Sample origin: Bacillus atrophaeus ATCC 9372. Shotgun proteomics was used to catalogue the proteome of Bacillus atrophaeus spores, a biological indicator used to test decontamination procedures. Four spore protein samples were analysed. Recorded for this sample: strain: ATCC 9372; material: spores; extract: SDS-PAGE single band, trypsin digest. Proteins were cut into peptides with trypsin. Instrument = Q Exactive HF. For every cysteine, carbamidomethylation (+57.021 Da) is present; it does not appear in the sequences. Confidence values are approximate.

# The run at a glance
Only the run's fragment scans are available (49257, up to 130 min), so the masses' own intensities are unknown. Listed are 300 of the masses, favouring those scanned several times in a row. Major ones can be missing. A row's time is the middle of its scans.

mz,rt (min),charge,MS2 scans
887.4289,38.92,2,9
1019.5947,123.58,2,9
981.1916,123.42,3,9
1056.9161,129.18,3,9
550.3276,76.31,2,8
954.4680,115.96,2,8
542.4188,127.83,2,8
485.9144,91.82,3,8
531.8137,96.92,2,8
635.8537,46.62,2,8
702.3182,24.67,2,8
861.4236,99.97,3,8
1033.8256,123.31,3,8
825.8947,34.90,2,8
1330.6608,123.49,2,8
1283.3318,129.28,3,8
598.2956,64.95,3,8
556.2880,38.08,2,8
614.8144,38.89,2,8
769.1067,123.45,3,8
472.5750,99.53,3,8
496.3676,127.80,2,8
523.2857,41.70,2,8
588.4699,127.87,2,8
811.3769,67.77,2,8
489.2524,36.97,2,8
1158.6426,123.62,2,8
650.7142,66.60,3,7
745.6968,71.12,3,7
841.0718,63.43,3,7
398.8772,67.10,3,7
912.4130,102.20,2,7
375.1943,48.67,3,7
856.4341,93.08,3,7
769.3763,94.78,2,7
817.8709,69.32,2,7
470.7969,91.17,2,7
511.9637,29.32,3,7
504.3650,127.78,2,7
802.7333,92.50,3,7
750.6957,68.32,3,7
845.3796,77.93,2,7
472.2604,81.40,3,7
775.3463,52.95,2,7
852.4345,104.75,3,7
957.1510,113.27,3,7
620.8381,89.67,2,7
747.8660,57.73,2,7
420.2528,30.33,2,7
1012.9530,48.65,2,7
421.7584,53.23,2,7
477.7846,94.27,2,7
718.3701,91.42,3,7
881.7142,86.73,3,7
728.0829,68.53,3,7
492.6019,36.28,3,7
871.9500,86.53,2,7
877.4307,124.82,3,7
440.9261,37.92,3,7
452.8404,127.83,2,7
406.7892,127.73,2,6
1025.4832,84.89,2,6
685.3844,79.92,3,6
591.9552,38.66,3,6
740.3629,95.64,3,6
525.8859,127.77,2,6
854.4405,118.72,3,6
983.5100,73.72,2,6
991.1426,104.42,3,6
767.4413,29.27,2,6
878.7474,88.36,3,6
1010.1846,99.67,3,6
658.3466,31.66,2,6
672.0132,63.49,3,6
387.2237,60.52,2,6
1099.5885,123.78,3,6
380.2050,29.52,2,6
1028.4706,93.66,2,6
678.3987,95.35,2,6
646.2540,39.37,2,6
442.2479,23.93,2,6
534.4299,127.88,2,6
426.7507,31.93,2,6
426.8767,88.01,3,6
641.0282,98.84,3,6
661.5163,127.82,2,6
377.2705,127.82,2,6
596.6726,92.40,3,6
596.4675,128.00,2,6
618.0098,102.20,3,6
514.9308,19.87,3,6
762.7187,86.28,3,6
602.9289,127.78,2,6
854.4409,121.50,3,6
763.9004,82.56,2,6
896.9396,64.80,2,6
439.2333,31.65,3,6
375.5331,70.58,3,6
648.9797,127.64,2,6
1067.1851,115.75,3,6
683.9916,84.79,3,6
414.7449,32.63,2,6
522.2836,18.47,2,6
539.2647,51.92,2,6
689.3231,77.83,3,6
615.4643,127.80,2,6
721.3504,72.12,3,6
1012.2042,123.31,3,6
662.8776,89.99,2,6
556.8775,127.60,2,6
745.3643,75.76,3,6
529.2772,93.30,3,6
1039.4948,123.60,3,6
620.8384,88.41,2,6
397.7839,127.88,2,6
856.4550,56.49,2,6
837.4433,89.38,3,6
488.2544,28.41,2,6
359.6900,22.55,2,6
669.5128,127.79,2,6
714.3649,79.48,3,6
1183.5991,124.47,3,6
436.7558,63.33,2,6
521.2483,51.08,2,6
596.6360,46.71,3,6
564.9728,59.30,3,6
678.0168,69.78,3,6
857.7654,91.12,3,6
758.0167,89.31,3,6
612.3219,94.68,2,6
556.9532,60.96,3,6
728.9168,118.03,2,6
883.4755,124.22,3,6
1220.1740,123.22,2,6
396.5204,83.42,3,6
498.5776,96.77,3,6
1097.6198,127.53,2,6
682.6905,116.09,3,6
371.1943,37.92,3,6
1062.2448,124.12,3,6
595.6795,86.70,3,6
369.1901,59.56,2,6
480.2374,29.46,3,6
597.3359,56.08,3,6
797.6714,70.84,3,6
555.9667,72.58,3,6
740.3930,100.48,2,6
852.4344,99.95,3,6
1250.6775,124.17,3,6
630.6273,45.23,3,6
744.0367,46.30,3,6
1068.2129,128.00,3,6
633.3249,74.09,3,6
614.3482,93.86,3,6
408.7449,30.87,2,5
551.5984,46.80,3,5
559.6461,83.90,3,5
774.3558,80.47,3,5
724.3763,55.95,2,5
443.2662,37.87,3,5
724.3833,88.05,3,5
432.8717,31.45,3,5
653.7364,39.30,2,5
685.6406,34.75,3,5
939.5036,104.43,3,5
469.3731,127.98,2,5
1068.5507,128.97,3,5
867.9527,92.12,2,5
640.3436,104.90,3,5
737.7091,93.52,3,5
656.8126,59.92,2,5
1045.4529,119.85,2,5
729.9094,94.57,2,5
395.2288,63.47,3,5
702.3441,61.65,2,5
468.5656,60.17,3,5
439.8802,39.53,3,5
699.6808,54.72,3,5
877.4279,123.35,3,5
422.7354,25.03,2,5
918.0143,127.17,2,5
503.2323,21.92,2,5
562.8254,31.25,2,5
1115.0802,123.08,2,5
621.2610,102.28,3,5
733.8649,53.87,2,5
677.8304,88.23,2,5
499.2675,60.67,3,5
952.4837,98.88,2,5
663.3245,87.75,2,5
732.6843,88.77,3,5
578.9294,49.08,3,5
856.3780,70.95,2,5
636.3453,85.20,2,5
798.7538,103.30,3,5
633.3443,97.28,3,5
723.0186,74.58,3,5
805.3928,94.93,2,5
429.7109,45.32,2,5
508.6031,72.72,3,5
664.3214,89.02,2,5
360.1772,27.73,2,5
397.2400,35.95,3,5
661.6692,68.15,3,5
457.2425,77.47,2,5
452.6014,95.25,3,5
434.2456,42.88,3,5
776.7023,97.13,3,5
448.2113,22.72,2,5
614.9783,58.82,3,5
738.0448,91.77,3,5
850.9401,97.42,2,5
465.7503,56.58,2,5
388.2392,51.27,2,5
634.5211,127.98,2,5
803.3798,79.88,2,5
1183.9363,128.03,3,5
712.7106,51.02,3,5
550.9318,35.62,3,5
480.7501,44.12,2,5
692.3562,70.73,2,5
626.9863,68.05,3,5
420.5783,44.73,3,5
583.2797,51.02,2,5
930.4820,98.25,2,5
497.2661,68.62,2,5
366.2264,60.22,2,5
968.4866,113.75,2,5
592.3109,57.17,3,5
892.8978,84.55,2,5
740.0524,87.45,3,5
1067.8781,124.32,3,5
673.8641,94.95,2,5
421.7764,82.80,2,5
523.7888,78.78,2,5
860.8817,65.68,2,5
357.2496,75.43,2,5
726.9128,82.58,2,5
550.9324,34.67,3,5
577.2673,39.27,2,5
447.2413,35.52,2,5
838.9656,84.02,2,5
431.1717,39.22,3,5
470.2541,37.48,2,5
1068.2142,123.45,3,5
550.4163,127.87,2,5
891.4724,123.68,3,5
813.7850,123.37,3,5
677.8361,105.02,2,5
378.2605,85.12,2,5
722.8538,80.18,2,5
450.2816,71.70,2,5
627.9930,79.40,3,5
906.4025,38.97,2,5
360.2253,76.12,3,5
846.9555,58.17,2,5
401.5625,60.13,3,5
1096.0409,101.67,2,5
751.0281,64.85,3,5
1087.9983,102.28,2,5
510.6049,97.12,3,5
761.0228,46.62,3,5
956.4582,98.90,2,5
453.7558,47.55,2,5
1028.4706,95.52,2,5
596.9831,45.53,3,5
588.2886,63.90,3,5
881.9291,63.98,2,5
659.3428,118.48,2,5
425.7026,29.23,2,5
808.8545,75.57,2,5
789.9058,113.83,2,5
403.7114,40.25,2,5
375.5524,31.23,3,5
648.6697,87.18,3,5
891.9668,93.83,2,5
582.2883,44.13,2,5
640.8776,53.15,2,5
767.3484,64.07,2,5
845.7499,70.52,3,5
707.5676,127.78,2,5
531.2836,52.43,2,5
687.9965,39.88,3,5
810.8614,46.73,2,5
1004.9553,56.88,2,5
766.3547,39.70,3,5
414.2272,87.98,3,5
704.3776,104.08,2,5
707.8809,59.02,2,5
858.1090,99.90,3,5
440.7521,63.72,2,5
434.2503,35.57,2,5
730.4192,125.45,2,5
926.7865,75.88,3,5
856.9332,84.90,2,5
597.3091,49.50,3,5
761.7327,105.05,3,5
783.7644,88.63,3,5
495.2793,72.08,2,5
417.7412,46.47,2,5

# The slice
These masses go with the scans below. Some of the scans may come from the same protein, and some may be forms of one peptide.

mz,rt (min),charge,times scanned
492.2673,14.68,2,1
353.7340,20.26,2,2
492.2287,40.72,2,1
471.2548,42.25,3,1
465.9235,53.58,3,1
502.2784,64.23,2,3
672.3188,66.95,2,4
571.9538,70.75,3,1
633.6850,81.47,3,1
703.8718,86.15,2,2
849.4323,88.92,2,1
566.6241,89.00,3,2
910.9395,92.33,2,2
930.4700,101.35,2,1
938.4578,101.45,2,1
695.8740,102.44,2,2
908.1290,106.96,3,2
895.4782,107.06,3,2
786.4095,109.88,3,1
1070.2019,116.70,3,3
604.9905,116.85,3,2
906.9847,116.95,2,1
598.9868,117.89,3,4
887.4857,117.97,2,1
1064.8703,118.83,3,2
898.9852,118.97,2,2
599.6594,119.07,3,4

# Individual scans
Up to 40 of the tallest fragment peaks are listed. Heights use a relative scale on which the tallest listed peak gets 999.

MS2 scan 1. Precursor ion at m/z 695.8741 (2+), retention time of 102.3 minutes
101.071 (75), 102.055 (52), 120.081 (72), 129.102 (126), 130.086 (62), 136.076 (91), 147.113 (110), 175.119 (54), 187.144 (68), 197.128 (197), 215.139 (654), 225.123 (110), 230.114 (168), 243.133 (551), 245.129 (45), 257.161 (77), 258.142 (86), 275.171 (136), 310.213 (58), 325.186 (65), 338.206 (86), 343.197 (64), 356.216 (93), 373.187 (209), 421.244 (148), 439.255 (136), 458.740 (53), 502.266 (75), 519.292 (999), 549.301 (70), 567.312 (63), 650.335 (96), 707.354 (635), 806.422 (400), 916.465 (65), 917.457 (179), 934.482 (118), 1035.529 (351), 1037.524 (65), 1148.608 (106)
Candidate peptides:
- ELLTQVGMPFQK (0.99)
Ions assigned: y1+ = 147.113, y2+ = 275.171, y4+ = 519.292, y5+ = 650.335, y6+ = 707.354, y7+ = 806.422, y8+ = 934.482, y9+ = 1035.529, y10+ = 1148.608, b2+ = 243.133, b3+ = 356.216, y1-H2O+ = 129.102, y1-NH3+ = 130.086, y2-H2O+ = 257.161, y2-NH3+ = 258.142, y4-NH3+ = 502.266, y8-NH3+ = 917.457, b2-H2O+ = 225.123, b3-H2O+ = 338.206, b4-H2O+ = 439.255, b5-H2O+ = 567.312, a1+ = 102.055, a2+ = 215.139, int. TQ = 230.114, int. PF = 245.129, int. LTQ-H2O = 325.186, int. LTQ = 343.197, int. PFQ = 373.187, Q immonium = 101.071, F immonium = 120.081

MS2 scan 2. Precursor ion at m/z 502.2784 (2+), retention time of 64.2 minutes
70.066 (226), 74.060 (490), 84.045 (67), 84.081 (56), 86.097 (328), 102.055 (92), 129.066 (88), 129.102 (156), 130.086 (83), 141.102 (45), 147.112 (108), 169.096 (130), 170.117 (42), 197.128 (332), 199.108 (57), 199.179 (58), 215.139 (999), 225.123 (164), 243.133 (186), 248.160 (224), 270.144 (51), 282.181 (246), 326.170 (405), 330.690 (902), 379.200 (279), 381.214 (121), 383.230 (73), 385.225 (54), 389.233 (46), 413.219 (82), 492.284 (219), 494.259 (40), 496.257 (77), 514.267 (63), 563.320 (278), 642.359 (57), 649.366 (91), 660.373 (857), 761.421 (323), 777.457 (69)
Candidate peptides:
- EITPALMTK (0.99)
Ions assigned: y1+ = 147.112, y2+ = 248.160, y3+ = 379.200, y4+ = 492.284, y5+ = 563.320, y6+ = 660.373, y6++ = 330.690, y7+ = 761.421, y7++ = 381.214, b2+ = 243.133, y1-H2O+ = 129.102, y1-NH3+ = 130.086, y6-H2O+ = 642.359, b2-H2O+ = 225.123, b3-H2O+ = 326.170, b5-H2O+ = 494.259, a1+ = 102.055, a2+ = 215.139, int. PA-CO = 141.102, int. PA = 169.096, int. TP = 199.108, int. TPA = 270.144, int. PAL = 282.181, int. ITPA = 383.230, int. PALM = 413.219, int. PALMT = 514.267, P immonium = 70.066, T immonium = 74.060, E-H2O immonium = 84.045, K-NH3 immonium = 84.081, L/I immonium = 86.097

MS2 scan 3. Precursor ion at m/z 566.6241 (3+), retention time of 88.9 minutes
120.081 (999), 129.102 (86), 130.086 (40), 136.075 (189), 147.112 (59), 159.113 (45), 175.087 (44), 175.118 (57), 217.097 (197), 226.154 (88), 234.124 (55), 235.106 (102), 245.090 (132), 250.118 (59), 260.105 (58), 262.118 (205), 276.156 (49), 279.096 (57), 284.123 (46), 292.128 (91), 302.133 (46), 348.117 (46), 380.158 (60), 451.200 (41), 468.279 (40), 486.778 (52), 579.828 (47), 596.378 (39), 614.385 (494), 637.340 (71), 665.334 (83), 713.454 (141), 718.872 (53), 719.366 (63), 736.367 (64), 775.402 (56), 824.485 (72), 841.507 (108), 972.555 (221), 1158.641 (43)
Candidate peptides:
- FNYDSVMQVPKIEK (0.99)
Ions assigned: y1+ = 147.112, y2+ = 276.156, y5+ = 614.385, y6+ = 713.454, y7+ = 841.507, y8+ = 972.555, y8++ = 486.778, y10+ = 1158.641, y10++ = 579.828, y11++ = 637.340, y12++ = 718.872, b2+ = 262.118, y1-H2O+ = 129.102, y1-NH3+ = 130.086, y5-H2O+ = 596.378, y7-NH3+ = 824.485, b2-NH3+ = 245.090, a2+ = 234.124, int. PK = 226.154, int. MQ = 260.105, int. YD = 279.096, int. DSV-H2O = 284.123, int. DSV = 302.133, int. PKIE = 468.279, F immonium = 120.081, Y immonium = 136.075

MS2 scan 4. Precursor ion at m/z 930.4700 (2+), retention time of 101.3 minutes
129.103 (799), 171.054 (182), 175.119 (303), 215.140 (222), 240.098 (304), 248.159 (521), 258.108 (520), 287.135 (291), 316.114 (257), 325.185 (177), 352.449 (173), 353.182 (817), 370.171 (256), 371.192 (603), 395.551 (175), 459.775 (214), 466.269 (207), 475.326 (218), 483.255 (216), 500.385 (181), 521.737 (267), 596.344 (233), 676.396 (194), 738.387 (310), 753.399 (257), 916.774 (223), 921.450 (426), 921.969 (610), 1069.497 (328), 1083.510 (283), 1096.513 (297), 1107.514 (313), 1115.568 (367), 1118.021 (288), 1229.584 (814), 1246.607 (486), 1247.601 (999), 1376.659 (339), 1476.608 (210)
Candidate peptides:
- EQLIFPEIDYDKVTK and a sodium ion in place of a proton (+21.982 Da), position not fixed by the fragments (0.90)
Ions assigned: y2+ = 248.159, y4+ = 475.326, y6+ = 753.399, y10+ = 1229.584, y11+ = 1376.659, b2+ = 258.108, b3+ = 371.192, b9+ = 1107.514, y1-H2O+ = 129.103, b2-H2O+ = 240.098, b3-H2O+ = 353.182, b4-H2O+ = 466.269, precursor-H2O++ = 921.450, precursor-NH3++ = 921.969

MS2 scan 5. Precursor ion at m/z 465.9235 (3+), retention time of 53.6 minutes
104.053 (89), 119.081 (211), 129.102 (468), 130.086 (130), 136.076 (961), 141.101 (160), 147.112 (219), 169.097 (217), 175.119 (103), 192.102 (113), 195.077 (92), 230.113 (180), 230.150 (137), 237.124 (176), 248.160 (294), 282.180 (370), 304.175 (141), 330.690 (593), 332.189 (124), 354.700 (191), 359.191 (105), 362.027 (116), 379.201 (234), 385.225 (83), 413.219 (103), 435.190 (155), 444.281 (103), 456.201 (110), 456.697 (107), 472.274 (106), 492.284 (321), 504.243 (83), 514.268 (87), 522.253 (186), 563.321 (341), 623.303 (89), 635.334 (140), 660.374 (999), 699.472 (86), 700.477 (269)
Against scan 2, this peptide measures about 392.21 Da heavier. Shared peaks include scan 2's y1+, y2+, y3+, y4+, y5+, y6+ and y6++. Shifted by that mass: that scan's b2+ to 635.334 (b5+ here).
Candidate peptides:
- YTKEITPALMTK (0.99)
Ions assigned: y1+ = 147.112, y2+ = 248.160, y3+ = 379.201, y4+ = 492.284, y5+ = 563.321, y6+ = 660.374, y6++ = 330.690, b4+ = 522.253, b5+ = 635.334, y1-H2O+ = 129.102, y1-NH3+ = 130.086, y2-H2O+ = 230.150, b4-H2O+ = 504.243, a2+ = 237.124, int. PA-CO = 141.101, int. PA = 169.097, int. PAL = 282.180, int. TKE = 359.191, int. PALM = 413.219, int. TKEI = 472.274, int. PALMT = 514.268, M immonium = 104.053, Y immonium = 136.076

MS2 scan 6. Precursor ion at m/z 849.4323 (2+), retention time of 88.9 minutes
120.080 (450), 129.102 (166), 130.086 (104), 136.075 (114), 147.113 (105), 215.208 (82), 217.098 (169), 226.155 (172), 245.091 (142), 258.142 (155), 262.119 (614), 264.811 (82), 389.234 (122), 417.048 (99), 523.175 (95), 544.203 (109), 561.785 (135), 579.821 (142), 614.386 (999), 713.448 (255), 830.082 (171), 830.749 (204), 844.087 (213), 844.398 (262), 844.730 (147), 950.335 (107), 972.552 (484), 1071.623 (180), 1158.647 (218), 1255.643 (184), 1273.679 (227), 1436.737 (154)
Same neutral mass as scan 3, in a different charge state and at about the same time. Shared peaks include that scan's b2+, y1+, y5+, y6+, y8+, y10+ and y10++.
Candidate peptides:
- FNYDSVMQVPKIEK (0.99)
Ions assigned: y1+ = 147.113, y3+ = 389.234, y5+ = 614.386, y6+ = 713.448, y8+ = 972.552, y9+ = 1071.623, y10+ = 1158.647, y10++ = 579.821, y11+ = 1273.679, y12+ = 1436.737, b2+ = 262.119, y1-H2O+ = 129.102, y1-NH3+ = 130.086, y2-H2O+ = 258.142, b2-NH3+ = 245.091, b4-NH3+ = 523.175, int. PK = 226.155, F immonium = 120.080, Y immonium = 136.075

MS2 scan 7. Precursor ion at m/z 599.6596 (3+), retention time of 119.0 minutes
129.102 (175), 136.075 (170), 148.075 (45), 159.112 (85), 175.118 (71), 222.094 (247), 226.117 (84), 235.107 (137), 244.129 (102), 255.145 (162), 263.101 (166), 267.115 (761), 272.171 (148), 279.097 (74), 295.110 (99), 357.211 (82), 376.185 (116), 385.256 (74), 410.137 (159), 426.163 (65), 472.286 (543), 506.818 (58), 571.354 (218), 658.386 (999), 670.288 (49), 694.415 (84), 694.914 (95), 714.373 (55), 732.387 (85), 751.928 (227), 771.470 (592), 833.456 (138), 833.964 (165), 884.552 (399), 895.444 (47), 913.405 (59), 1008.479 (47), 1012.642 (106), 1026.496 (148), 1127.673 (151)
Candidate peptides:
- MYDFLDKLISVSLPR (0.99)
Ions assigned: y1+ = 175.118, y2+ = 272.171, y3+ = 385.256, y4+ = 472.286, y5+ = 571.354, y6+ = 658.386, y7+ = 771.470, y8+ = 884.552, y9+ = 1012.642, y10+ = 1127.673, y12++ = 694.415, y13++ = 751.928, y14++ = 833.456, b2+ = 295.110, b3+ = 410.137, b5+ = 670.288, b7+ = 913.405, b8+ = 1026.496, y2-NH3+ = 255.145, b8-H2O+ = 1008.479, a2+ = 267.115, int. DF-CO = 235.107, int. DK = 244.129, int. DF = 263.101, int. YD = 279.097, int. LDK = 357.211, int. DFL = 376.185, int. YDF = 426.163, Y immonium = 136.075, y12++ iso1 = 694.914, y14++ iso1 = 833.964

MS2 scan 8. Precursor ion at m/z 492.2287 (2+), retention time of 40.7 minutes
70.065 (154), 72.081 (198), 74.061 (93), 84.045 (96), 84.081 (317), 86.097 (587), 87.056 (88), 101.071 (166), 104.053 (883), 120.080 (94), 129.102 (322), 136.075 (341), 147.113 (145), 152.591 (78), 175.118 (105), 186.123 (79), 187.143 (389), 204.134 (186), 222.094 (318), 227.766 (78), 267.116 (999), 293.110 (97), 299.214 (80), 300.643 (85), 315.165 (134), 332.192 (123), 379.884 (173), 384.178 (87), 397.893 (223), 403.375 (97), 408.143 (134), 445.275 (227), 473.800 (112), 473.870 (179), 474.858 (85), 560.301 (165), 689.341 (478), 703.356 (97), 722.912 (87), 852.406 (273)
Candidate peptides:
- MYEDLQGK (0.99)
Ions assigned: y1+ = 147.113, y2+ = 204.134, y3+ = 332.192, y4+ = 445.275, y5+ = 560.301, y6+ = 689.341, y7+ = 852.406, y1-H2O+ = 129.102, y2-H2O+ = 186.123, y3-NH3+ = 315.165, a2+ = 267.116, int. YE = 293.110, E-H2O immonium = 84.045, K-NH3 immonium = 84.081, L/I immonium = 86.097, Q immonium = 101.071, M immonium = 104.053, Y immonium = 136.075

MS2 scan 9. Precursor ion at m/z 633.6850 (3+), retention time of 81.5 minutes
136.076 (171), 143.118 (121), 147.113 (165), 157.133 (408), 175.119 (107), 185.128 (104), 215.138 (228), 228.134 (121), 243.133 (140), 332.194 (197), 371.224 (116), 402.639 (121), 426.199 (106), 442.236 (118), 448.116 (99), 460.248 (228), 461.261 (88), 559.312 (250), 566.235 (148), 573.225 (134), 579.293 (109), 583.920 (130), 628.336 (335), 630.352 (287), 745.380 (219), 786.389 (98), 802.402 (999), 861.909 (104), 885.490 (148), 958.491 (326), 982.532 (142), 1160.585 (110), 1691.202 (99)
Candidate peptides:
- IEKIVINMGVGDAVQNAK (0.99)
Ions assigned: y1+ = 147.113, y3+ = 332.194, y4+ = 460.248, y5+ = 559.312, y6+ = 630.352, y7+ = 745.380, y8+ = 802.402, y10+ = 958.491, b2+ = 243.133, b3+ = 371.224, y9-H2O++ = 442.236, a2+ = 215.138, int. IN = 228.134

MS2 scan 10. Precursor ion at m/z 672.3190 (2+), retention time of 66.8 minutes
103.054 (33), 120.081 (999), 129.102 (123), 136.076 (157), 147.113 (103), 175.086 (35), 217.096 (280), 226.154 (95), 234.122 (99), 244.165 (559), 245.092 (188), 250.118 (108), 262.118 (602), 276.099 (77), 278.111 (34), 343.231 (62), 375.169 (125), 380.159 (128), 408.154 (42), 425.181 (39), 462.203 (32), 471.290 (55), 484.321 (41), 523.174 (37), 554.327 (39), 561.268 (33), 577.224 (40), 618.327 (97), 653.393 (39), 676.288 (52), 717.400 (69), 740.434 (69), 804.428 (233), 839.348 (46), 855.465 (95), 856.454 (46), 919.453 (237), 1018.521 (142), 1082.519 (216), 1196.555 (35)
Compared with scan 6, the neutral mass is about 354.23 Da lighter. The peaks in common include scan 6's b2+ and y1+. Moved by the same mass: that scan's y8+ to 618.327 (y5+ here), y9+ to 717.400 (y6+ here), y10+ to 804.428 (y7+ here), y11+ to 919.453 (y8+ here), y12+ to 1082.519 (y9+ here).
Candidate peptides:
- FNYDSVM[Oxidation]QVPK (0.99)
Ions assigned: y1+ = 147.113, y2+ = 244.165, y3+ = 343.231, y4+ = 471.290, y5+ = 618.327, y6+ = 717.400, y7+ = 804.428, y8+ = 919.453, y9+ = 1082.519, y10+ = 1196.555, b2+ = 262.118, b3+ = 425.181, y1-H2O+ = 129.102, y2-H2O+ = 226.154, y5-CH4SO+ = 554.327, y6-CH4SO+ = 653.393, y9-CH4SO+ = 1018.521, b2-NH3+ = 245.092, b3-NH3+ = 408.154, a2+ = 234.122, int. NY-CO = 250.118, int. M[Oxidation]Q = 276.099, int. NY = 278.111, int. VM[Oxidation]Q = 375.169, int. SVM[Oxidation]Q = 462.203, F immonium = 120.081, Y immonium = 136.076

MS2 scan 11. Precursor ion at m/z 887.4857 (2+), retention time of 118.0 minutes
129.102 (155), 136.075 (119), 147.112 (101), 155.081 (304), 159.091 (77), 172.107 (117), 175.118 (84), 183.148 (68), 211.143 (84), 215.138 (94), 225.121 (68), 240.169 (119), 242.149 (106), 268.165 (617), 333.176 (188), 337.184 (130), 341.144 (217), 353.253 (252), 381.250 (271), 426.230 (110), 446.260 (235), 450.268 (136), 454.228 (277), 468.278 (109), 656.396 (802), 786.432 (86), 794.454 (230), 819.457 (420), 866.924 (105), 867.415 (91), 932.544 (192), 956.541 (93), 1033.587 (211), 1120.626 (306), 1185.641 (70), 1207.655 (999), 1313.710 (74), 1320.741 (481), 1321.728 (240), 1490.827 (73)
Candidate peptides:
- DAPGLISSTLYPILGEK (0.99)
Ions assigned: y1+ = 147.112, y3+ = 333.176, y4+ = 446.260, y6+ = 656.396, y7+ = 819.457, y8+ = 932.544, y9+ = 1033.587, y10+ = 1120.626, y11+ = 1207.655, y12+ = 1320.741, y14+ = 1490.827, y15++ = 794.454, b4+ = 341.144, b5+ = 454.228, y1-H2O+ = 129.102, a5+ = 426.230, int. PG = 155.081, int. PI-CO = 183.148, int. PI = 211.143, int. TL = 215.138, int. PGL = 268.165, int. PGLI = 381.250, int. PGLIS = 468.278, Y immonium = 136.075

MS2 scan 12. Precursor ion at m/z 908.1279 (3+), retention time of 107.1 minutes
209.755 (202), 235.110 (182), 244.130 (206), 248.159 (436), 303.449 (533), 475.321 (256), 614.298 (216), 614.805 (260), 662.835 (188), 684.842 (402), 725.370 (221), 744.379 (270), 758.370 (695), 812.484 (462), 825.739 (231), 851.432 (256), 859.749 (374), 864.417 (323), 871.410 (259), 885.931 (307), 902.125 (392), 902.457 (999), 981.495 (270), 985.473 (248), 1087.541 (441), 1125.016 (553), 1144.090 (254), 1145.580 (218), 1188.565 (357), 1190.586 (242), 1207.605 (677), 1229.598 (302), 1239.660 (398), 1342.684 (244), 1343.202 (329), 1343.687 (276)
Candidate peptides:
- GNYTLGIKEQLIFPEIDYDKVTK, carrying a calcium ion in place of two protons (+37.947 Da) at an undetermined site (0.40)
Ions assigned: y2+ = 248.159, y4+ = 475.321, y10+ = 1207.605, y18++ = 1087.541, y19++ = 1144.090, b12++ = 684.842, b13++ = 758.370, b15++ = 871.410, b17++ = 985.473, b20++ = 1188.565, y10-NH3+ = 1190.586, y12-H2O++ = 725.370, b21-NH3++ = 1229.598, precursor-H2O+++ = 902.125, precursor-NH3+++ = 902.457

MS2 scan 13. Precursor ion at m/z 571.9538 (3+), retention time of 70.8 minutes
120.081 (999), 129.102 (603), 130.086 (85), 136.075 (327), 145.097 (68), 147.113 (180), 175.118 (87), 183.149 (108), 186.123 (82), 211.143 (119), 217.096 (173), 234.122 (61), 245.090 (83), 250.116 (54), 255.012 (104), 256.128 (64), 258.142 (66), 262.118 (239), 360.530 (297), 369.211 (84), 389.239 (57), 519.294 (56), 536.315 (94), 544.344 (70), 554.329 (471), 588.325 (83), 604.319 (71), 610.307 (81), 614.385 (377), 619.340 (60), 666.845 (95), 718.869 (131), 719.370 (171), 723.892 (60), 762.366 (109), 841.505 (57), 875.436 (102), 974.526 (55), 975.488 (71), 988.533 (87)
Against scan 3, the neutral mass is about 15.99 Da heavier. Recurring here: scan 3's b2+, y1+, y5+ and y7+. Shifted by that mass: scan 3's y8+ to 988.533.
Candidate peptides:
- FNYDSVM[Oxidation]QVPKIEK (0.90)
Ions assigned: y1+ = 147.113, y3+ = 389.239, y5+ = 614.385, y7+ = 841.505, y8+ = 988.533, b2+ = 262.118, y1-H2O+ = 129.102, y1-NH3+ = 130.086, y2-H2O+ = 258.142, b2-NH3+ = 245.090, a2+ = 234.122, F immonium = 120.081, Y immonium = 136.075

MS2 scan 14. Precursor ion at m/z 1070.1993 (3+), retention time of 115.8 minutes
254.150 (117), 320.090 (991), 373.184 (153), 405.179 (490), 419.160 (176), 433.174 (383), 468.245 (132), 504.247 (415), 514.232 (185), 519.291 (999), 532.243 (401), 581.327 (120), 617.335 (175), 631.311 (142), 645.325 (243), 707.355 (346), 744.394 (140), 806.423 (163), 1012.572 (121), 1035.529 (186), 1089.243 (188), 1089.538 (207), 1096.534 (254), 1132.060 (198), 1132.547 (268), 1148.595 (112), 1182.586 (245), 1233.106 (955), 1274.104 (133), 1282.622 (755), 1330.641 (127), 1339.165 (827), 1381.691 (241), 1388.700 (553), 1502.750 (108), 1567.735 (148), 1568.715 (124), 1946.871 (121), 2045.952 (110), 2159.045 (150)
Compared with scan 1, the neutral mass is about 1817.84 Da heavier. Shared peaks include scan 1's y4+, y6+, y7+, y9+ and y10+.
Candidate peptides:
- GM[Oxidation]DIVIVTTANSDEEARELLTQVGMPFQK (0.99)
Ions assigned: y4+ = 519.291, y6+ = 707.355, y7+ = 806.423, y9+ = 1035.529, y10+ = 1148.595, y19++ = 1096.534, y20++ = 1132.060, y21++ = 1182.586, y22++ = 1233.106, y23++ = 1282.622, y24++ = 1339.165, y25++ = 1388.700, y27++ = 1502.750, b3+ = 320.090, b4+ = 433.174, b5+ = 532.243, b6+ = 645.325, b7+ = 744.394, y23-NH3++ = 1274.104, y24-NH3++ = 1330.641, b5-CH4SO+ = 468.245, b5-H2O+ = 514.232, b6-CH4SO+ = 581.327, a4+ = 405.179, a5+ = 504.247, a6+ = 617.335, int. PFQ = 373.184

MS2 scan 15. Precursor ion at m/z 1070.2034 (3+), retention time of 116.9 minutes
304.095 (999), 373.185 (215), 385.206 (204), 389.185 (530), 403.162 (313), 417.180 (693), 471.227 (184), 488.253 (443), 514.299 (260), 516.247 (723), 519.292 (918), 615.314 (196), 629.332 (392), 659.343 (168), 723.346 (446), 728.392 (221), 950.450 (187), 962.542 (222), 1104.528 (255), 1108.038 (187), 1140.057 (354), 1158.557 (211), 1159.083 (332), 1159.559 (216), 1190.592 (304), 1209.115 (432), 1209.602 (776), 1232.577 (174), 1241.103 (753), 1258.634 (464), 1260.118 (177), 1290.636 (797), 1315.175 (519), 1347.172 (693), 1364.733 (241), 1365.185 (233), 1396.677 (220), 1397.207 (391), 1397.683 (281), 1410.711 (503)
Candidate peptides:
- GMDIVIVTTANSDEEARELLTQVGM[Oxidation]PFQK (0.90)
Ions assigned: y4+ = 519.292, y6+ = 723.346, y19++ = 1104.528, y20++ = 1140.057, y21++ = 1190.592, y22++ = 1241.103, y23++ = 1290.636, y24++ = 1347.172, b3+ = 304.095, b4+ = 417.180, b5+ = 516.247, b6+ = 629.332, b7+ = 728.392, y22-NH3++ = 1232.577, y23-CH4SO++ = 1258.634, y24-CH4SO++ = 1315.175, a4+ = 389.185, a5+ = 488.253, int. PFQ = 373.185

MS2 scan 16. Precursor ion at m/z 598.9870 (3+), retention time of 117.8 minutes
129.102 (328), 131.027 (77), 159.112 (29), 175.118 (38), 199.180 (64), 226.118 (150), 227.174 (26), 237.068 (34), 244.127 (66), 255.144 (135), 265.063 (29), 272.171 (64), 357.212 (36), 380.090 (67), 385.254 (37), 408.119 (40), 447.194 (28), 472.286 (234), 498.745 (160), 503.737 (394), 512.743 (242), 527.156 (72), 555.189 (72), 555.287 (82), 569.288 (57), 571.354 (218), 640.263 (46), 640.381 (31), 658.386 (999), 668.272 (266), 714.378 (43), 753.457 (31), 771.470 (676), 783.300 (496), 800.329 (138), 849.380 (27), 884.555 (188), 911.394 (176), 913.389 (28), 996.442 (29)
Compared with scan 7, the neutral mass is about 2.02 Da lighter. Recurring here: that scan's y1+, y2+, y3+, y4+, y5+, y6+, y7+ and y8+. Moved by the same mass: that scan's b3+ to 408.119, b5+ to 668.272, b7+ to 911.394.
Candidate peptides:
- M[Oxidation]YD[Dehydrated]FLDKLISVSLPR (0.80)
Ions assigned: y1+ = 175.118, y2+ = 272.171, y3+ = 385.254, y4+ = 472.286, y5+ = 571.354, y6+ = 658.386, y7+ = 771.470, y8+ = 884.555, b3+ = 408.119, b4+ = 555.189, b5+ = 668.272, b6+ = 783.300, b7+ = 911.394, b8++ = 512.743, b9++ = 569.288, y2-NH3+ = 255.144, y6-H2O+ = 640.381, y7-H2O+ = 753.457, b7-H2O++ = 447.194, b8-H2O++ = 503.737, int. LI-CO = 199.180, int. LI = 227.174, int. DK = 244.127, int. LDK = 357.212

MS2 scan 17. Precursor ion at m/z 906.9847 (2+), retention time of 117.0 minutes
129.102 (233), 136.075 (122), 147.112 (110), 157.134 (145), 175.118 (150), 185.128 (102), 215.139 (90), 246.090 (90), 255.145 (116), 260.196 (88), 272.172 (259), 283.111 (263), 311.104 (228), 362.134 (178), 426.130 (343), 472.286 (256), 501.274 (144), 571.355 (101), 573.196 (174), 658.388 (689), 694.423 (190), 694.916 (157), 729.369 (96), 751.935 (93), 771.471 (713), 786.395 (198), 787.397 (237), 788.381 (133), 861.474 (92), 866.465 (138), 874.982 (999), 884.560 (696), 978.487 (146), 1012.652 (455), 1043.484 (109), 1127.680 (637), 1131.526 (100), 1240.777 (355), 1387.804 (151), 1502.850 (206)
Compared with scan 7, this peptide measures about 16.00 Da heavier. Shared peaks include scan 7's y5+, y6+, y7+, y8+, y9+, y10+, y12++ and y13++. Shifted by that mass: that scan's b2+ to 311.104, b3+ to 426.130.
Candidate peptides:
- M[Oxidation]YDFLDKLISVSLPR (0.99)
Ions assigned: y1+ = 175.118, y2+ = 272.172, y4+ = 472.286, y5+ = 571.355, y6+ = 658.388, y7+ = 771.471, y8+ = 884.560, y9+ = 1012.652, y10+ = 1127.680, y11+ = 1240.777, y12+ = 1387.804, y12++ = 694.423, y13+ = 1502.850, y13++ = 751.935, b2+ = 311.104, b3+ = 426.130, b4+ = 573.196, y2-NH3+ = 255.145, b3-CH4SO+ = 362.134, b8-CH4SO+ = 978.487, a2+ = 283.111, precursor-CH4SO++ = 874.982, Y immonium = 136.075

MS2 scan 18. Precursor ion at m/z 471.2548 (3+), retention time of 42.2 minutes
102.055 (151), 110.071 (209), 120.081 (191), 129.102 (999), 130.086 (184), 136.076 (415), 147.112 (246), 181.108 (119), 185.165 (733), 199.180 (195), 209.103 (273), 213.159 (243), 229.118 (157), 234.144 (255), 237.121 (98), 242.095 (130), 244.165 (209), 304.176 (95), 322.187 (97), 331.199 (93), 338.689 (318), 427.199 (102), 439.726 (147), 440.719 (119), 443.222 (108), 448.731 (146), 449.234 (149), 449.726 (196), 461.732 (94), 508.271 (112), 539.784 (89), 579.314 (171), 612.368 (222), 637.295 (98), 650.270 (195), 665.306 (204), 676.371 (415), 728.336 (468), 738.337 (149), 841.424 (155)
Against scan 5, this peptide measures about 15.99 Da heavier. The peaks in common include that scan's y1+. Moved by the same mass, divided by the ion's charge: scan 5's y4+ to 508.271, y5+ to 579.314, y6+ to 676.371, y6++ to 338.689.
Candidate peptides:
- YTKEITPALM[Oxidation]TK (0.90)
Ions assigned: y1+ = 147.112, y4+ = 508.271, y5+ = 579.314, y6+ = 676.371, y6++ = 338.689, y1-H2O+ = 129.102, y1-NH3+ = 130.086, y6-CH4SO+ = 612.368, a2+ = 237.121, E immonium = 102.055, Y immonium = 136.076

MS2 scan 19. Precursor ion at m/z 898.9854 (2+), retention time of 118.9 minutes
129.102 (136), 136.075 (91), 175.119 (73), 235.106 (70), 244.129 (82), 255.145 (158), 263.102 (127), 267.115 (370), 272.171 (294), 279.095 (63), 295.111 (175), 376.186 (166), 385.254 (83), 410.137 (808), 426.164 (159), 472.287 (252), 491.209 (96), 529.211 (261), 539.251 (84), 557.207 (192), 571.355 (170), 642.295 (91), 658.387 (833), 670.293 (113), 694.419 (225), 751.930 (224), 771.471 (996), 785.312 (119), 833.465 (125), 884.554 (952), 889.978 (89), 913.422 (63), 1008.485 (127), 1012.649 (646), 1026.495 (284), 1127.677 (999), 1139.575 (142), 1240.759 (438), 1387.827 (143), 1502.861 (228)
The same neutral mass as scan 7, in a different charge state and at about the same time. The peaks in common include that scan's y6+, y7+, y8+, y9+, y10+, y12++, y13++ and y14++.
Candidate peptides:
- MYDFLDKLISVSLPR (0.99)
Ions assigned: y1+ = 175.119, y2+ = 272.171, y3+ = 385.254, y4+ = 472.287, y5+ = 571.355, y6+ = 658.387, y7+ = 771.471, y8+ = 884.554, y9+ = 1012.649, y10+ = 1127.677, y11+ = 1240.759, y12+ = 1387.827, y12++ = 694.419, y13+ = 1502.861, y13++ = 751.930, y14++ = 833.465, b2+ = 295.111, b3+ = 410.137, b4+ = 557.207, b5+ = 670.293, b6+ = 785.312, b8+ = 1026.495, b9+ = 1139.575, y2-NH3+ = 255.145, b8-H2O+ = 1008.485, a2+ = 267.115, a4+ = 529.211, a5+ = 642.295, precursor-H2O++ = 889.978, int. DF-CO = 235.106, int. DK = 244.129, int. DF = 263.102, int. YD = 279.095, int. DFL = 376.186, int. YDF = 426.164, int. DFLD = 491.209, int. YDFL = 539.251, Y immonium = 136.075

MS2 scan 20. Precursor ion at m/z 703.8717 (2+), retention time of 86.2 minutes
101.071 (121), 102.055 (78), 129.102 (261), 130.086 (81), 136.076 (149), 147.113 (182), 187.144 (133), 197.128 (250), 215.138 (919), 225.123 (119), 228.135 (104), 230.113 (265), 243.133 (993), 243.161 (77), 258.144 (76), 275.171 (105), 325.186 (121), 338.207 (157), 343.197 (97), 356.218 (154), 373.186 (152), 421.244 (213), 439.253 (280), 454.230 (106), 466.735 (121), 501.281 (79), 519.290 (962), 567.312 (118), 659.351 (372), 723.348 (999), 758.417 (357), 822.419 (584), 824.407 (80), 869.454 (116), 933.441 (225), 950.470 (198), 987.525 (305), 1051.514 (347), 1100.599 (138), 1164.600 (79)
Compared with scan 1, this peptide measures about 16.00 Da heavier. Shared peaks include scan 1's b2+, b3+, y1+, y2+ and y4+. Shifted by that mass: that scan's y6+ to 723.348, y7+ to 822.419, y8+ to 950.470, y9+ to 1051.514, y10+ to 1164.600.
Candidate peptides:
- ELLTQVGM[Oxidation]PFQK (0.99)
Ions assigned: y1+ = 147.113, y2+ = 275.171, y4+ = 519.290, y6+ = 723.348, y7+ = 822.419, y8+ = 950.470, y9+ = 1051.514, y10+ = 1164.600, b2+ = 243.133, b3+ = 356.218, y1-H2O+ = 129.102, y1-NH3+ = 130.086, y2-NH3+ = 258.144, y4-H2O+ = 501.281, y6-CH4SO+ = 659.351, y7-CH4SO+ = 758.417, y8-NH3+ = 933.441, y9-CH4SO+ = 987.525, b2-H2O+ = 225.123, b3-H2O+ = 338.207, b4-H2O+ = 439.253, b5-H2O+ = 567.312, a1+ = 102.055, a2+ = 215.138, int. QV = 228.135, int. TQ = 230.113, int. LTQ-H2O = 325.186, int. LTQ = 343.197, int. PFQ = 373.186, Q immonium = 101.071

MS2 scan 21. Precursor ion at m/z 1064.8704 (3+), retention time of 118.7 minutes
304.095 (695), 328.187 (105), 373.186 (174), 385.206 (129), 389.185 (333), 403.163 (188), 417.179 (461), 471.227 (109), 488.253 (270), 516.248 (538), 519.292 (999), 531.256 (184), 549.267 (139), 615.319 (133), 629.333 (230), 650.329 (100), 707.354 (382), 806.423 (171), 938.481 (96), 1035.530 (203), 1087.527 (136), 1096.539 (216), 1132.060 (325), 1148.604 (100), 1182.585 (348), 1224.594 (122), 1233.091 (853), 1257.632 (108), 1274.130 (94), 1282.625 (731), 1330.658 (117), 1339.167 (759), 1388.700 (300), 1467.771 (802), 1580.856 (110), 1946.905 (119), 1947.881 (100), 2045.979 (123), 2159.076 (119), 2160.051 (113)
Relative to scan 14, this peptide measures about 15.99 Da lighter. Shared peaks include scan 14's y10+, y19++, y20++, y21++, y22++, y23++, y24++ and y25++. Shifted by that mass: scan 14's b3+ to 304.095, b4+ to 417.179, b5+ to 516.248, b6+ to 629.333.
Candidate peptides:
- GMDIVIVTTANSDEEARELLTQVGMPFQK (0.99)
Ions assigned: y4+ = 519.292, y5+ = 650.329, y6+ = 707.354, y7+ = 806.423, y9+ = 1035.530, y10+ = 1148.604, y16++ = 938.481, y19++ = 1096.539, y20++ = 1132.060, y21++ = 1182.585, y22++ = 1233.091, y23++ = 1282.625, y24++ = 1339.167, y25++ = 1388.700, b3+ = 304.095, b4+ = 417.179, b5+ = 516.248, b6+ = 629.333, y19-H2O++ = 1087.527, y22-NH3++ = 1224.594, y23-NH3++ = 1274.130, y24-NH3++ = 1330.658, a4+ = 389.185, a5+ = 488.253, int. DIV = 328.187, int. PFQ = 373.186

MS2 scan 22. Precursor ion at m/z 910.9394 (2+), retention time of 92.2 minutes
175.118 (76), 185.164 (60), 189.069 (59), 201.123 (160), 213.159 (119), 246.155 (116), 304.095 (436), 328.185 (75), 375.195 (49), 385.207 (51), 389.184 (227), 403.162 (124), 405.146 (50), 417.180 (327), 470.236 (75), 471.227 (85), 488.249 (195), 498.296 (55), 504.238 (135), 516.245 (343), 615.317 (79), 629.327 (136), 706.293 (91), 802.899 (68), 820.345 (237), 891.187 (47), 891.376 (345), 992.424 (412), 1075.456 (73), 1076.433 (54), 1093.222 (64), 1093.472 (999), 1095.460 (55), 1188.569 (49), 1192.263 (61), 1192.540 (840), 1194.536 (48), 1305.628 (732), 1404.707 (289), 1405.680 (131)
Compared with scan 21, this peptide measures about 1371.73 Da lighter. Shared peaks include scan 21's b3+, b4+, b5+ and b6+.
Candidate peptides:
- GMDIVIVTTANSDEEAR (0.99)
Ions assigned: y1+ = 175.118, y2+ = 246.155, y3+ = 375.195, y4+ = 504.238, y6+ = 706.293, y7+ = 820.345, y8+ = 891.376, y9+ = 992.424, y10+ = 1093.472, y11+ = 1192.540, y12+ = 1305.628, y13+ = 1404.707, b2+ = 189.069, b3+ = 304.095, b4+ = 417.180, b5+ = 516.245, b6+ = 629.327, y10-H2O+ = 1075.456, y10-NH3+ = 1076.433, a4+ = 389.184, a5+ = 488.249, int. IV-CO = 185.164, int. VT = 201.123, int. IV = 213.159, int. DIV = 328.185

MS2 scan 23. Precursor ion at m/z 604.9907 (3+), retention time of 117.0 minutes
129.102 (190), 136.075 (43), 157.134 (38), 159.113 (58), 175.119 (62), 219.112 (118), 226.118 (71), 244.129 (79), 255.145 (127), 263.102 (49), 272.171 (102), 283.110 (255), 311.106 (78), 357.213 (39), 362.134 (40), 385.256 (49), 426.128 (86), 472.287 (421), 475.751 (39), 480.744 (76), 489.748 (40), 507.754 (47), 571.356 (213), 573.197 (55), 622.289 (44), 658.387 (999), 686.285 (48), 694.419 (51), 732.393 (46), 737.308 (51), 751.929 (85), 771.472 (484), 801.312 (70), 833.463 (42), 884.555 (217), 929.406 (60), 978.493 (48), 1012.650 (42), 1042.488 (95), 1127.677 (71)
Same neutral mass as scan 17, in a different charge state and at about the same time. Recurring here: scan 17's y5+, y6+, y7+, y8+, y9+, y10+, y12++ and y13++.
Candidate peptides:
- M[Oxidation]YDFLDKLISVSLPR (0.99)
Ions assigned: y1+ = 175.119, y2+ = 272.171, y3+ = 385.256, y4+ = 472.287, y5+ = 571.356, y6+ = 658.387, y7+ = 771.472, y8+ = 884.555, y9+ = 1012.650, y10+ = 1127.677, y12++ = 694.419, y13++ = 751.929, y14++ = 833.463, b2+ = 311.106, b3+ = 426.128, b4+ = 573.197, b5+ = 686.285, b6+ = 801.312, b7+ = 929.406, b8+ = 1042.488, y2-NH3+ = 255.145, b3-CH4SO+ = 362.134, b5-CH4SO+ = 622.289, b6-CH4SO+ = 737.308, b8-CH4SO+ = 978.493, a2+ = 283.110, int. DK = 244.129, int. DF = 263.102, int. LDK = 357.213, Y immonium = 136.075

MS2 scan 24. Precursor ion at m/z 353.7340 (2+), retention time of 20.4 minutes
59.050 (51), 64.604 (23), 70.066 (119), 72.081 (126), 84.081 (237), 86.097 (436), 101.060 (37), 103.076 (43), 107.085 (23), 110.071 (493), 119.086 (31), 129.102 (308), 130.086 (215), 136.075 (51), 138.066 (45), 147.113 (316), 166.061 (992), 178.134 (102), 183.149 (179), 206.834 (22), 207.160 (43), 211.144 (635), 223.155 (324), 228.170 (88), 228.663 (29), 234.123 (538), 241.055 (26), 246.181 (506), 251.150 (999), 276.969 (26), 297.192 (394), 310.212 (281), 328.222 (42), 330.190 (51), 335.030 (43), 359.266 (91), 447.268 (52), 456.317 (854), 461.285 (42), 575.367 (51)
Candidate peptides: no confident match

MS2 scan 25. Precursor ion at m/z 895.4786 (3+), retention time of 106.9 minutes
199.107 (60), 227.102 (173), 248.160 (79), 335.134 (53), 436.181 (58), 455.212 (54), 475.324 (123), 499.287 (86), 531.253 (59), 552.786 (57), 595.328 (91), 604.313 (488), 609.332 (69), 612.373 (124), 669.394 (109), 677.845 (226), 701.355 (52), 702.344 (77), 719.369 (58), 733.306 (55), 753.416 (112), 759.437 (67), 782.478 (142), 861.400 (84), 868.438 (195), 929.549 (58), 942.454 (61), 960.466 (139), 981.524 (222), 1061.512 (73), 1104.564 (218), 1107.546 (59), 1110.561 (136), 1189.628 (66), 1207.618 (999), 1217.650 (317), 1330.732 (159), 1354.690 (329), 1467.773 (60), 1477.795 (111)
Compared with scan 4, this peptide measures about 824.49 Da heavier. The peaks in common include that scan's y2+, y4+ and y6+.
Candidate peptides:
- GNYTLGIKEQLIFPEIDYDKVTK (0.99)
Ions assigned: y2+ = 248.160, y4+ = 475.324, y6+ = 753.416, y7+ = 868.438, y8+ = 981.524, y9+ = 1110.561, y10+ = 1207.618, y10++ = 604.313, y11+ = 1354.690, y11++ = 677.845, y12+ = 1467.773, b3+ = 335.134, b4+ = 436.181, b7+ = 719.369, b10+ = 1104.564, b10++ = 552.786, b11+ = 1217.650, b11++ = 609.332, b12+ = 1330.732, b13+ = 1477.795, b5-H2O+ = 531.253, b7-H2O+ = 701.355, b7-NH3+ = 702.344, int. PE-CO = 199.107, int. PE = 227.102, int. PEID = 455.212, int. IKEQ = 499.287, int. PEIDYD = 733.306

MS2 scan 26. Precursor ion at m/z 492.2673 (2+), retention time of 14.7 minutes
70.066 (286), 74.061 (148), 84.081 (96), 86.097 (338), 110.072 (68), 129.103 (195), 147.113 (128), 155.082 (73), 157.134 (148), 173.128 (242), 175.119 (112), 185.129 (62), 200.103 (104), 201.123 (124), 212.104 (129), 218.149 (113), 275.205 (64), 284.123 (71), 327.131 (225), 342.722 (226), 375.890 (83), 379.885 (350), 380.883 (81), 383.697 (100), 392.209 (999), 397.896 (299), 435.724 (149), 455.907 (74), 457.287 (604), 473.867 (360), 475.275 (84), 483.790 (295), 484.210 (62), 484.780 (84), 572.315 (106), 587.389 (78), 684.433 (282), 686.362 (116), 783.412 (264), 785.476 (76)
Candidate peptides:
- LSPNDPGKR (0.99)
Ions assigned: y1+ = 175.119, y4+ = 457.287, y5+ = 572.315, y6+ = 686.362, y7+ = 783.412, y7++ = 392.209, y8++ = 435.724, b2+ = 201.123, y7-NH3++ = 383.697, a2+ = 173.128, int. PG = 155.082, int. PN = 212.104, int. PND = 327.131, P immonium = 70.066, K-NH3 immonium = 84.081, L/I immonium = 86.097

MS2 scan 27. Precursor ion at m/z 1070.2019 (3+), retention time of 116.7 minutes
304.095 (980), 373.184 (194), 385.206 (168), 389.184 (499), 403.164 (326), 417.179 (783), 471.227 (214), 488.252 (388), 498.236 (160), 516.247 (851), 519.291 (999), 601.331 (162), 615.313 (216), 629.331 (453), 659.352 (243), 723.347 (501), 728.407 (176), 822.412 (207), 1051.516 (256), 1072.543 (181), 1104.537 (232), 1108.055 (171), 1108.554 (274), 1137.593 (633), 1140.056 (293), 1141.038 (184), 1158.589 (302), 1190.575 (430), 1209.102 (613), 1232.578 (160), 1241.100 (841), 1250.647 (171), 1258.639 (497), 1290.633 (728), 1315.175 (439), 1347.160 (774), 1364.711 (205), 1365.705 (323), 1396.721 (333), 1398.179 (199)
The same precursor as scan 15 and at about the same time. Shared peaks include scan 15's y4+, y6+, y19++, y20++, y21++, y22++, y23++ and y24++.
Candidate peptides:
- GMDIVIVTTANSDEEARELLTQVGM[Oxidation]PFQK (0.90)
Ions assigned: y4+ = 519.291, y6+ = 723.347, y7+ = 822.412, y9+ = 1051.516, y19++ = 1104.537, y20++ = 1140.056, y21++ = 1190.575, y22++ = 1241.100, y23++ = 1290.633, y24++ = 1347.160, y25++ = 1396.721, b3+ = 304.095, b4+ = 417.179, b5+ = 516.247, b6+ = 629.331, b7+ = 728.407, y6-CH4SO+ = 659.352, y20-CH4SO++ = 1108.055, y22-CH4SO++ = 1209.102, y22-NH3++ = 1232.578, y23-CH4SO++ = 1258.639, y24-CH4SO++ = 1315.175, y25-CH4SO++ = 1364.711, b5-H2O+ = 498.236, a4+ = 389.184, a5+ = 488.252, int. PFQ = 373.184, y20-CH4SO++ iso1 = 1108.554

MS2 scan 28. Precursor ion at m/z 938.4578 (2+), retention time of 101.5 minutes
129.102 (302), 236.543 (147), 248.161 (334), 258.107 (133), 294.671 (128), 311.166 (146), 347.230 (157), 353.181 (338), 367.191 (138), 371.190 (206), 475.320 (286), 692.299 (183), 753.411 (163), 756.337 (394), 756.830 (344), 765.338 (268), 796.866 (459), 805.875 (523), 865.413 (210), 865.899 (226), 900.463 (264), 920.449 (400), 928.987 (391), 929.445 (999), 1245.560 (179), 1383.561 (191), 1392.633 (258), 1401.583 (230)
Compared with scan 4, the neutral mass is about 15.98 Da heavier. Shared peaks include that scan's b2+, b3+, y2+, y4+ and y6+. Shifted by that mass: that scan's y10+ to 1245.560, y11+ to 1392.633.
Candidate peptides:
- EQLIFPEIDYDKVTK, carrying a calcium ion in place of two protons (+37.947 Da) at an undetermined site (0.90)
Ions assigned: y2+ = 248.161, y3+ = 347.230, y4+ = 475.320, y6+ = 753.411, y10+ = 1245.560, y11+ = 1392.633, b2+ = 258.107, b3+ = 371.190, b11+ = 1401.583, b12++ = 765.338, b14++ = 865.413, y1-H2O+ = 129.102, b3-H2O+ = 353.181, b11-H2O+ = 1383.561, b12-H2O++ = 756.337, b12-NH3++ = 756.830, b13-H2O++ = 805.875, precursor-H2O++ = 929.445

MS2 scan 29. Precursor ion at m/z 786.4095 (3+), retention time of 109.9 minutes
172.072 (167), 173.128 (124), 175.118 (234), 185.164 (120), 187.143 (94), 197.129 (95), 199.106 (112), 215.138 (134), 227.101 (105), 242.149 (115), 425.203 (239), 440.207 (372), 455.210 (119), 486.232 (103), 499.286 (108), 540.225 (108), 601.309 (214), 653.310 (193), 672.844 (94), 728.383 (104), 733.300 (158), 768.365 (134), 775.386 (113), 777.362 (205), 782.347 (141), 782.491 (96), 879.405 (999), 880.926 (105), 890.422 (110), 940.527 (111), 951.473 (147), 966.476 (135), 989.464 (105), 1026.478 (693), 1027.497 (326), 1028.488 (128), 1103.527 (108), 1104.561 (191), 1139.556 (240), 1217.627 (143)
Candidate peptides:
- GNYTLGIKEQLIFPEIDYDK via the M+1 peak (0.90)
Ions assigned: y3+ = 425.203, y4+ = 540.225, y5+ = 653.310, y6+ = 782.347, y7+ = 879.405, y7++ = 440.207, y8+ = 1026.478, y9+ = 1139.556, b2+ = 172.072, b10+ = 1104.561, b11+ = 1217.627, int. TL-CO = 187.143, int. TL-H2O = 197.129, int. PE-CO = 199.106, int. TL = 215.138, int. PE = 227.101, int. QL = 242.149, int. PEID = 455.210, int. IKEQ = 499.286, int. PEIDYD = 733.300

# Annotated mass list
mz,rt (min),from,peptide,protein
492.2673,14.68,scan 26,LSPNDPGKR,Glycine betaine transporter (A0ABN3ZE49)
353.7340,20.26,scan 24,unknown,-
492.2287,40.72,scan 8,MYEDLQGK,Dehydrogenase (A0ABN3ZFS9)
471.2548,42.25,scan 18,YTKEITPALM[Oxidation]TK,rplE
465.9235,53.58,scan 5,YTKEITPALMTK,rplE
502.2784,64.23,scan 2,EITPALMTK,rplE
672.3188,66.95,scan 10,FNYDSVM[Oxidation]QVPK,rplE
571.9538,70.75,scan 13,FNYDSVM[Oxidation]QVPKIEK,rplE
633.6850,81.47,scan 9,IEKIVINMGVGDAVQNAK,rplE
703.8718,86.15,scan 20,ELLTQVGM[Oxidation]PFQK,rplE
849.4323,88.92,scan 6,FNYDSVMQVPKIEK,rplE
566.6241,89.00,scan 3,FNYDSVMQVPKIEK,rplE
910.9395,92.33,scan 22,GMDIVIVTTANSDEEAR,rplE
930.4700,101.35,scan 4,"EQLIFPEIDYDKVTK plus a sodium ion in place of a proton (+21.982 Da), site not determined",rplE
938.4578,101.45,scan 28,"EQLIFPEIDYDKVTK, carrying a calcium ion in place of two protons (+37.947 Da) at an undetermined site",rplE
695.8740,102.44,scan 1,ELLTQVGMPFQK,rplE
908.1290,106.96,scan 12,"GNYTLGIKEQLIFPEIDYDKVTK plus a calcium ion in place of two protons (+37.947 Da), site not determined (only a guess)","rplE, if the peptide is right"
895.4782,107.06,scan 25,GNYTLGIKEQLIFPEIDYDKVTK,rplE
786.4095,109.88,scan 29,GNYTLGIKEQLIFPEIDYDK via the M+1 peak,rplE
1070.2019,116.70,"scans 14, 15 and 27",GM[Oxidation]DIVIVTTANSDEEARELLTQVGMPFQK,rplE
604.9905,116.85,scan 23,M[Oxidation]YDFLDKLISVSLPR,rplE
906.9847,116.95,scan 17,M[Oxidation]YDFLDKLISVSLPR,rplE
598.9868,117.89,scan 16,M[Oxidation]YD[Dehydrated]FLDKLISVSLPR (uncertain),"rplE, if the peptide is right"
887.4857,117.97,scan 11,DAPGLISSTLYPILGEK,Glycine betaine transporter (A0ABN3ZE49)
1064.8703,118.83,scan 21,GMDIVIVTTANSDEEARELLTQVGMPFQK,rplE
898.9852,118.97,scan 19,MYDFLDKLISVSLPR,rplE
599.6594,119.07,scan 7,MYDFLDKLISVSLPR,rplE

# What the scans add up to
- Scans 1, 2, 3, 4, 5, 6, 7, 9, 10, 13, 14, 15, 17, 18, 19, 20, 21, 22, 23, 25, 27, 28 and 29: 12 peptides of Large ribosomal subunit protein uL5 (rplE, A0ABM5M3M0). These scans cover residues 8-48, 96-110, 126-148 and 151-179 of its 179 residues. Scans 12 and 16 may belong here too.
- Scans 11 and 26: 2 peptides of Glycine betaine transporter (BATR1942_12825, A0ABN3ZE49). These scans cover residues 161-177 and 298-306 of its 511 residues.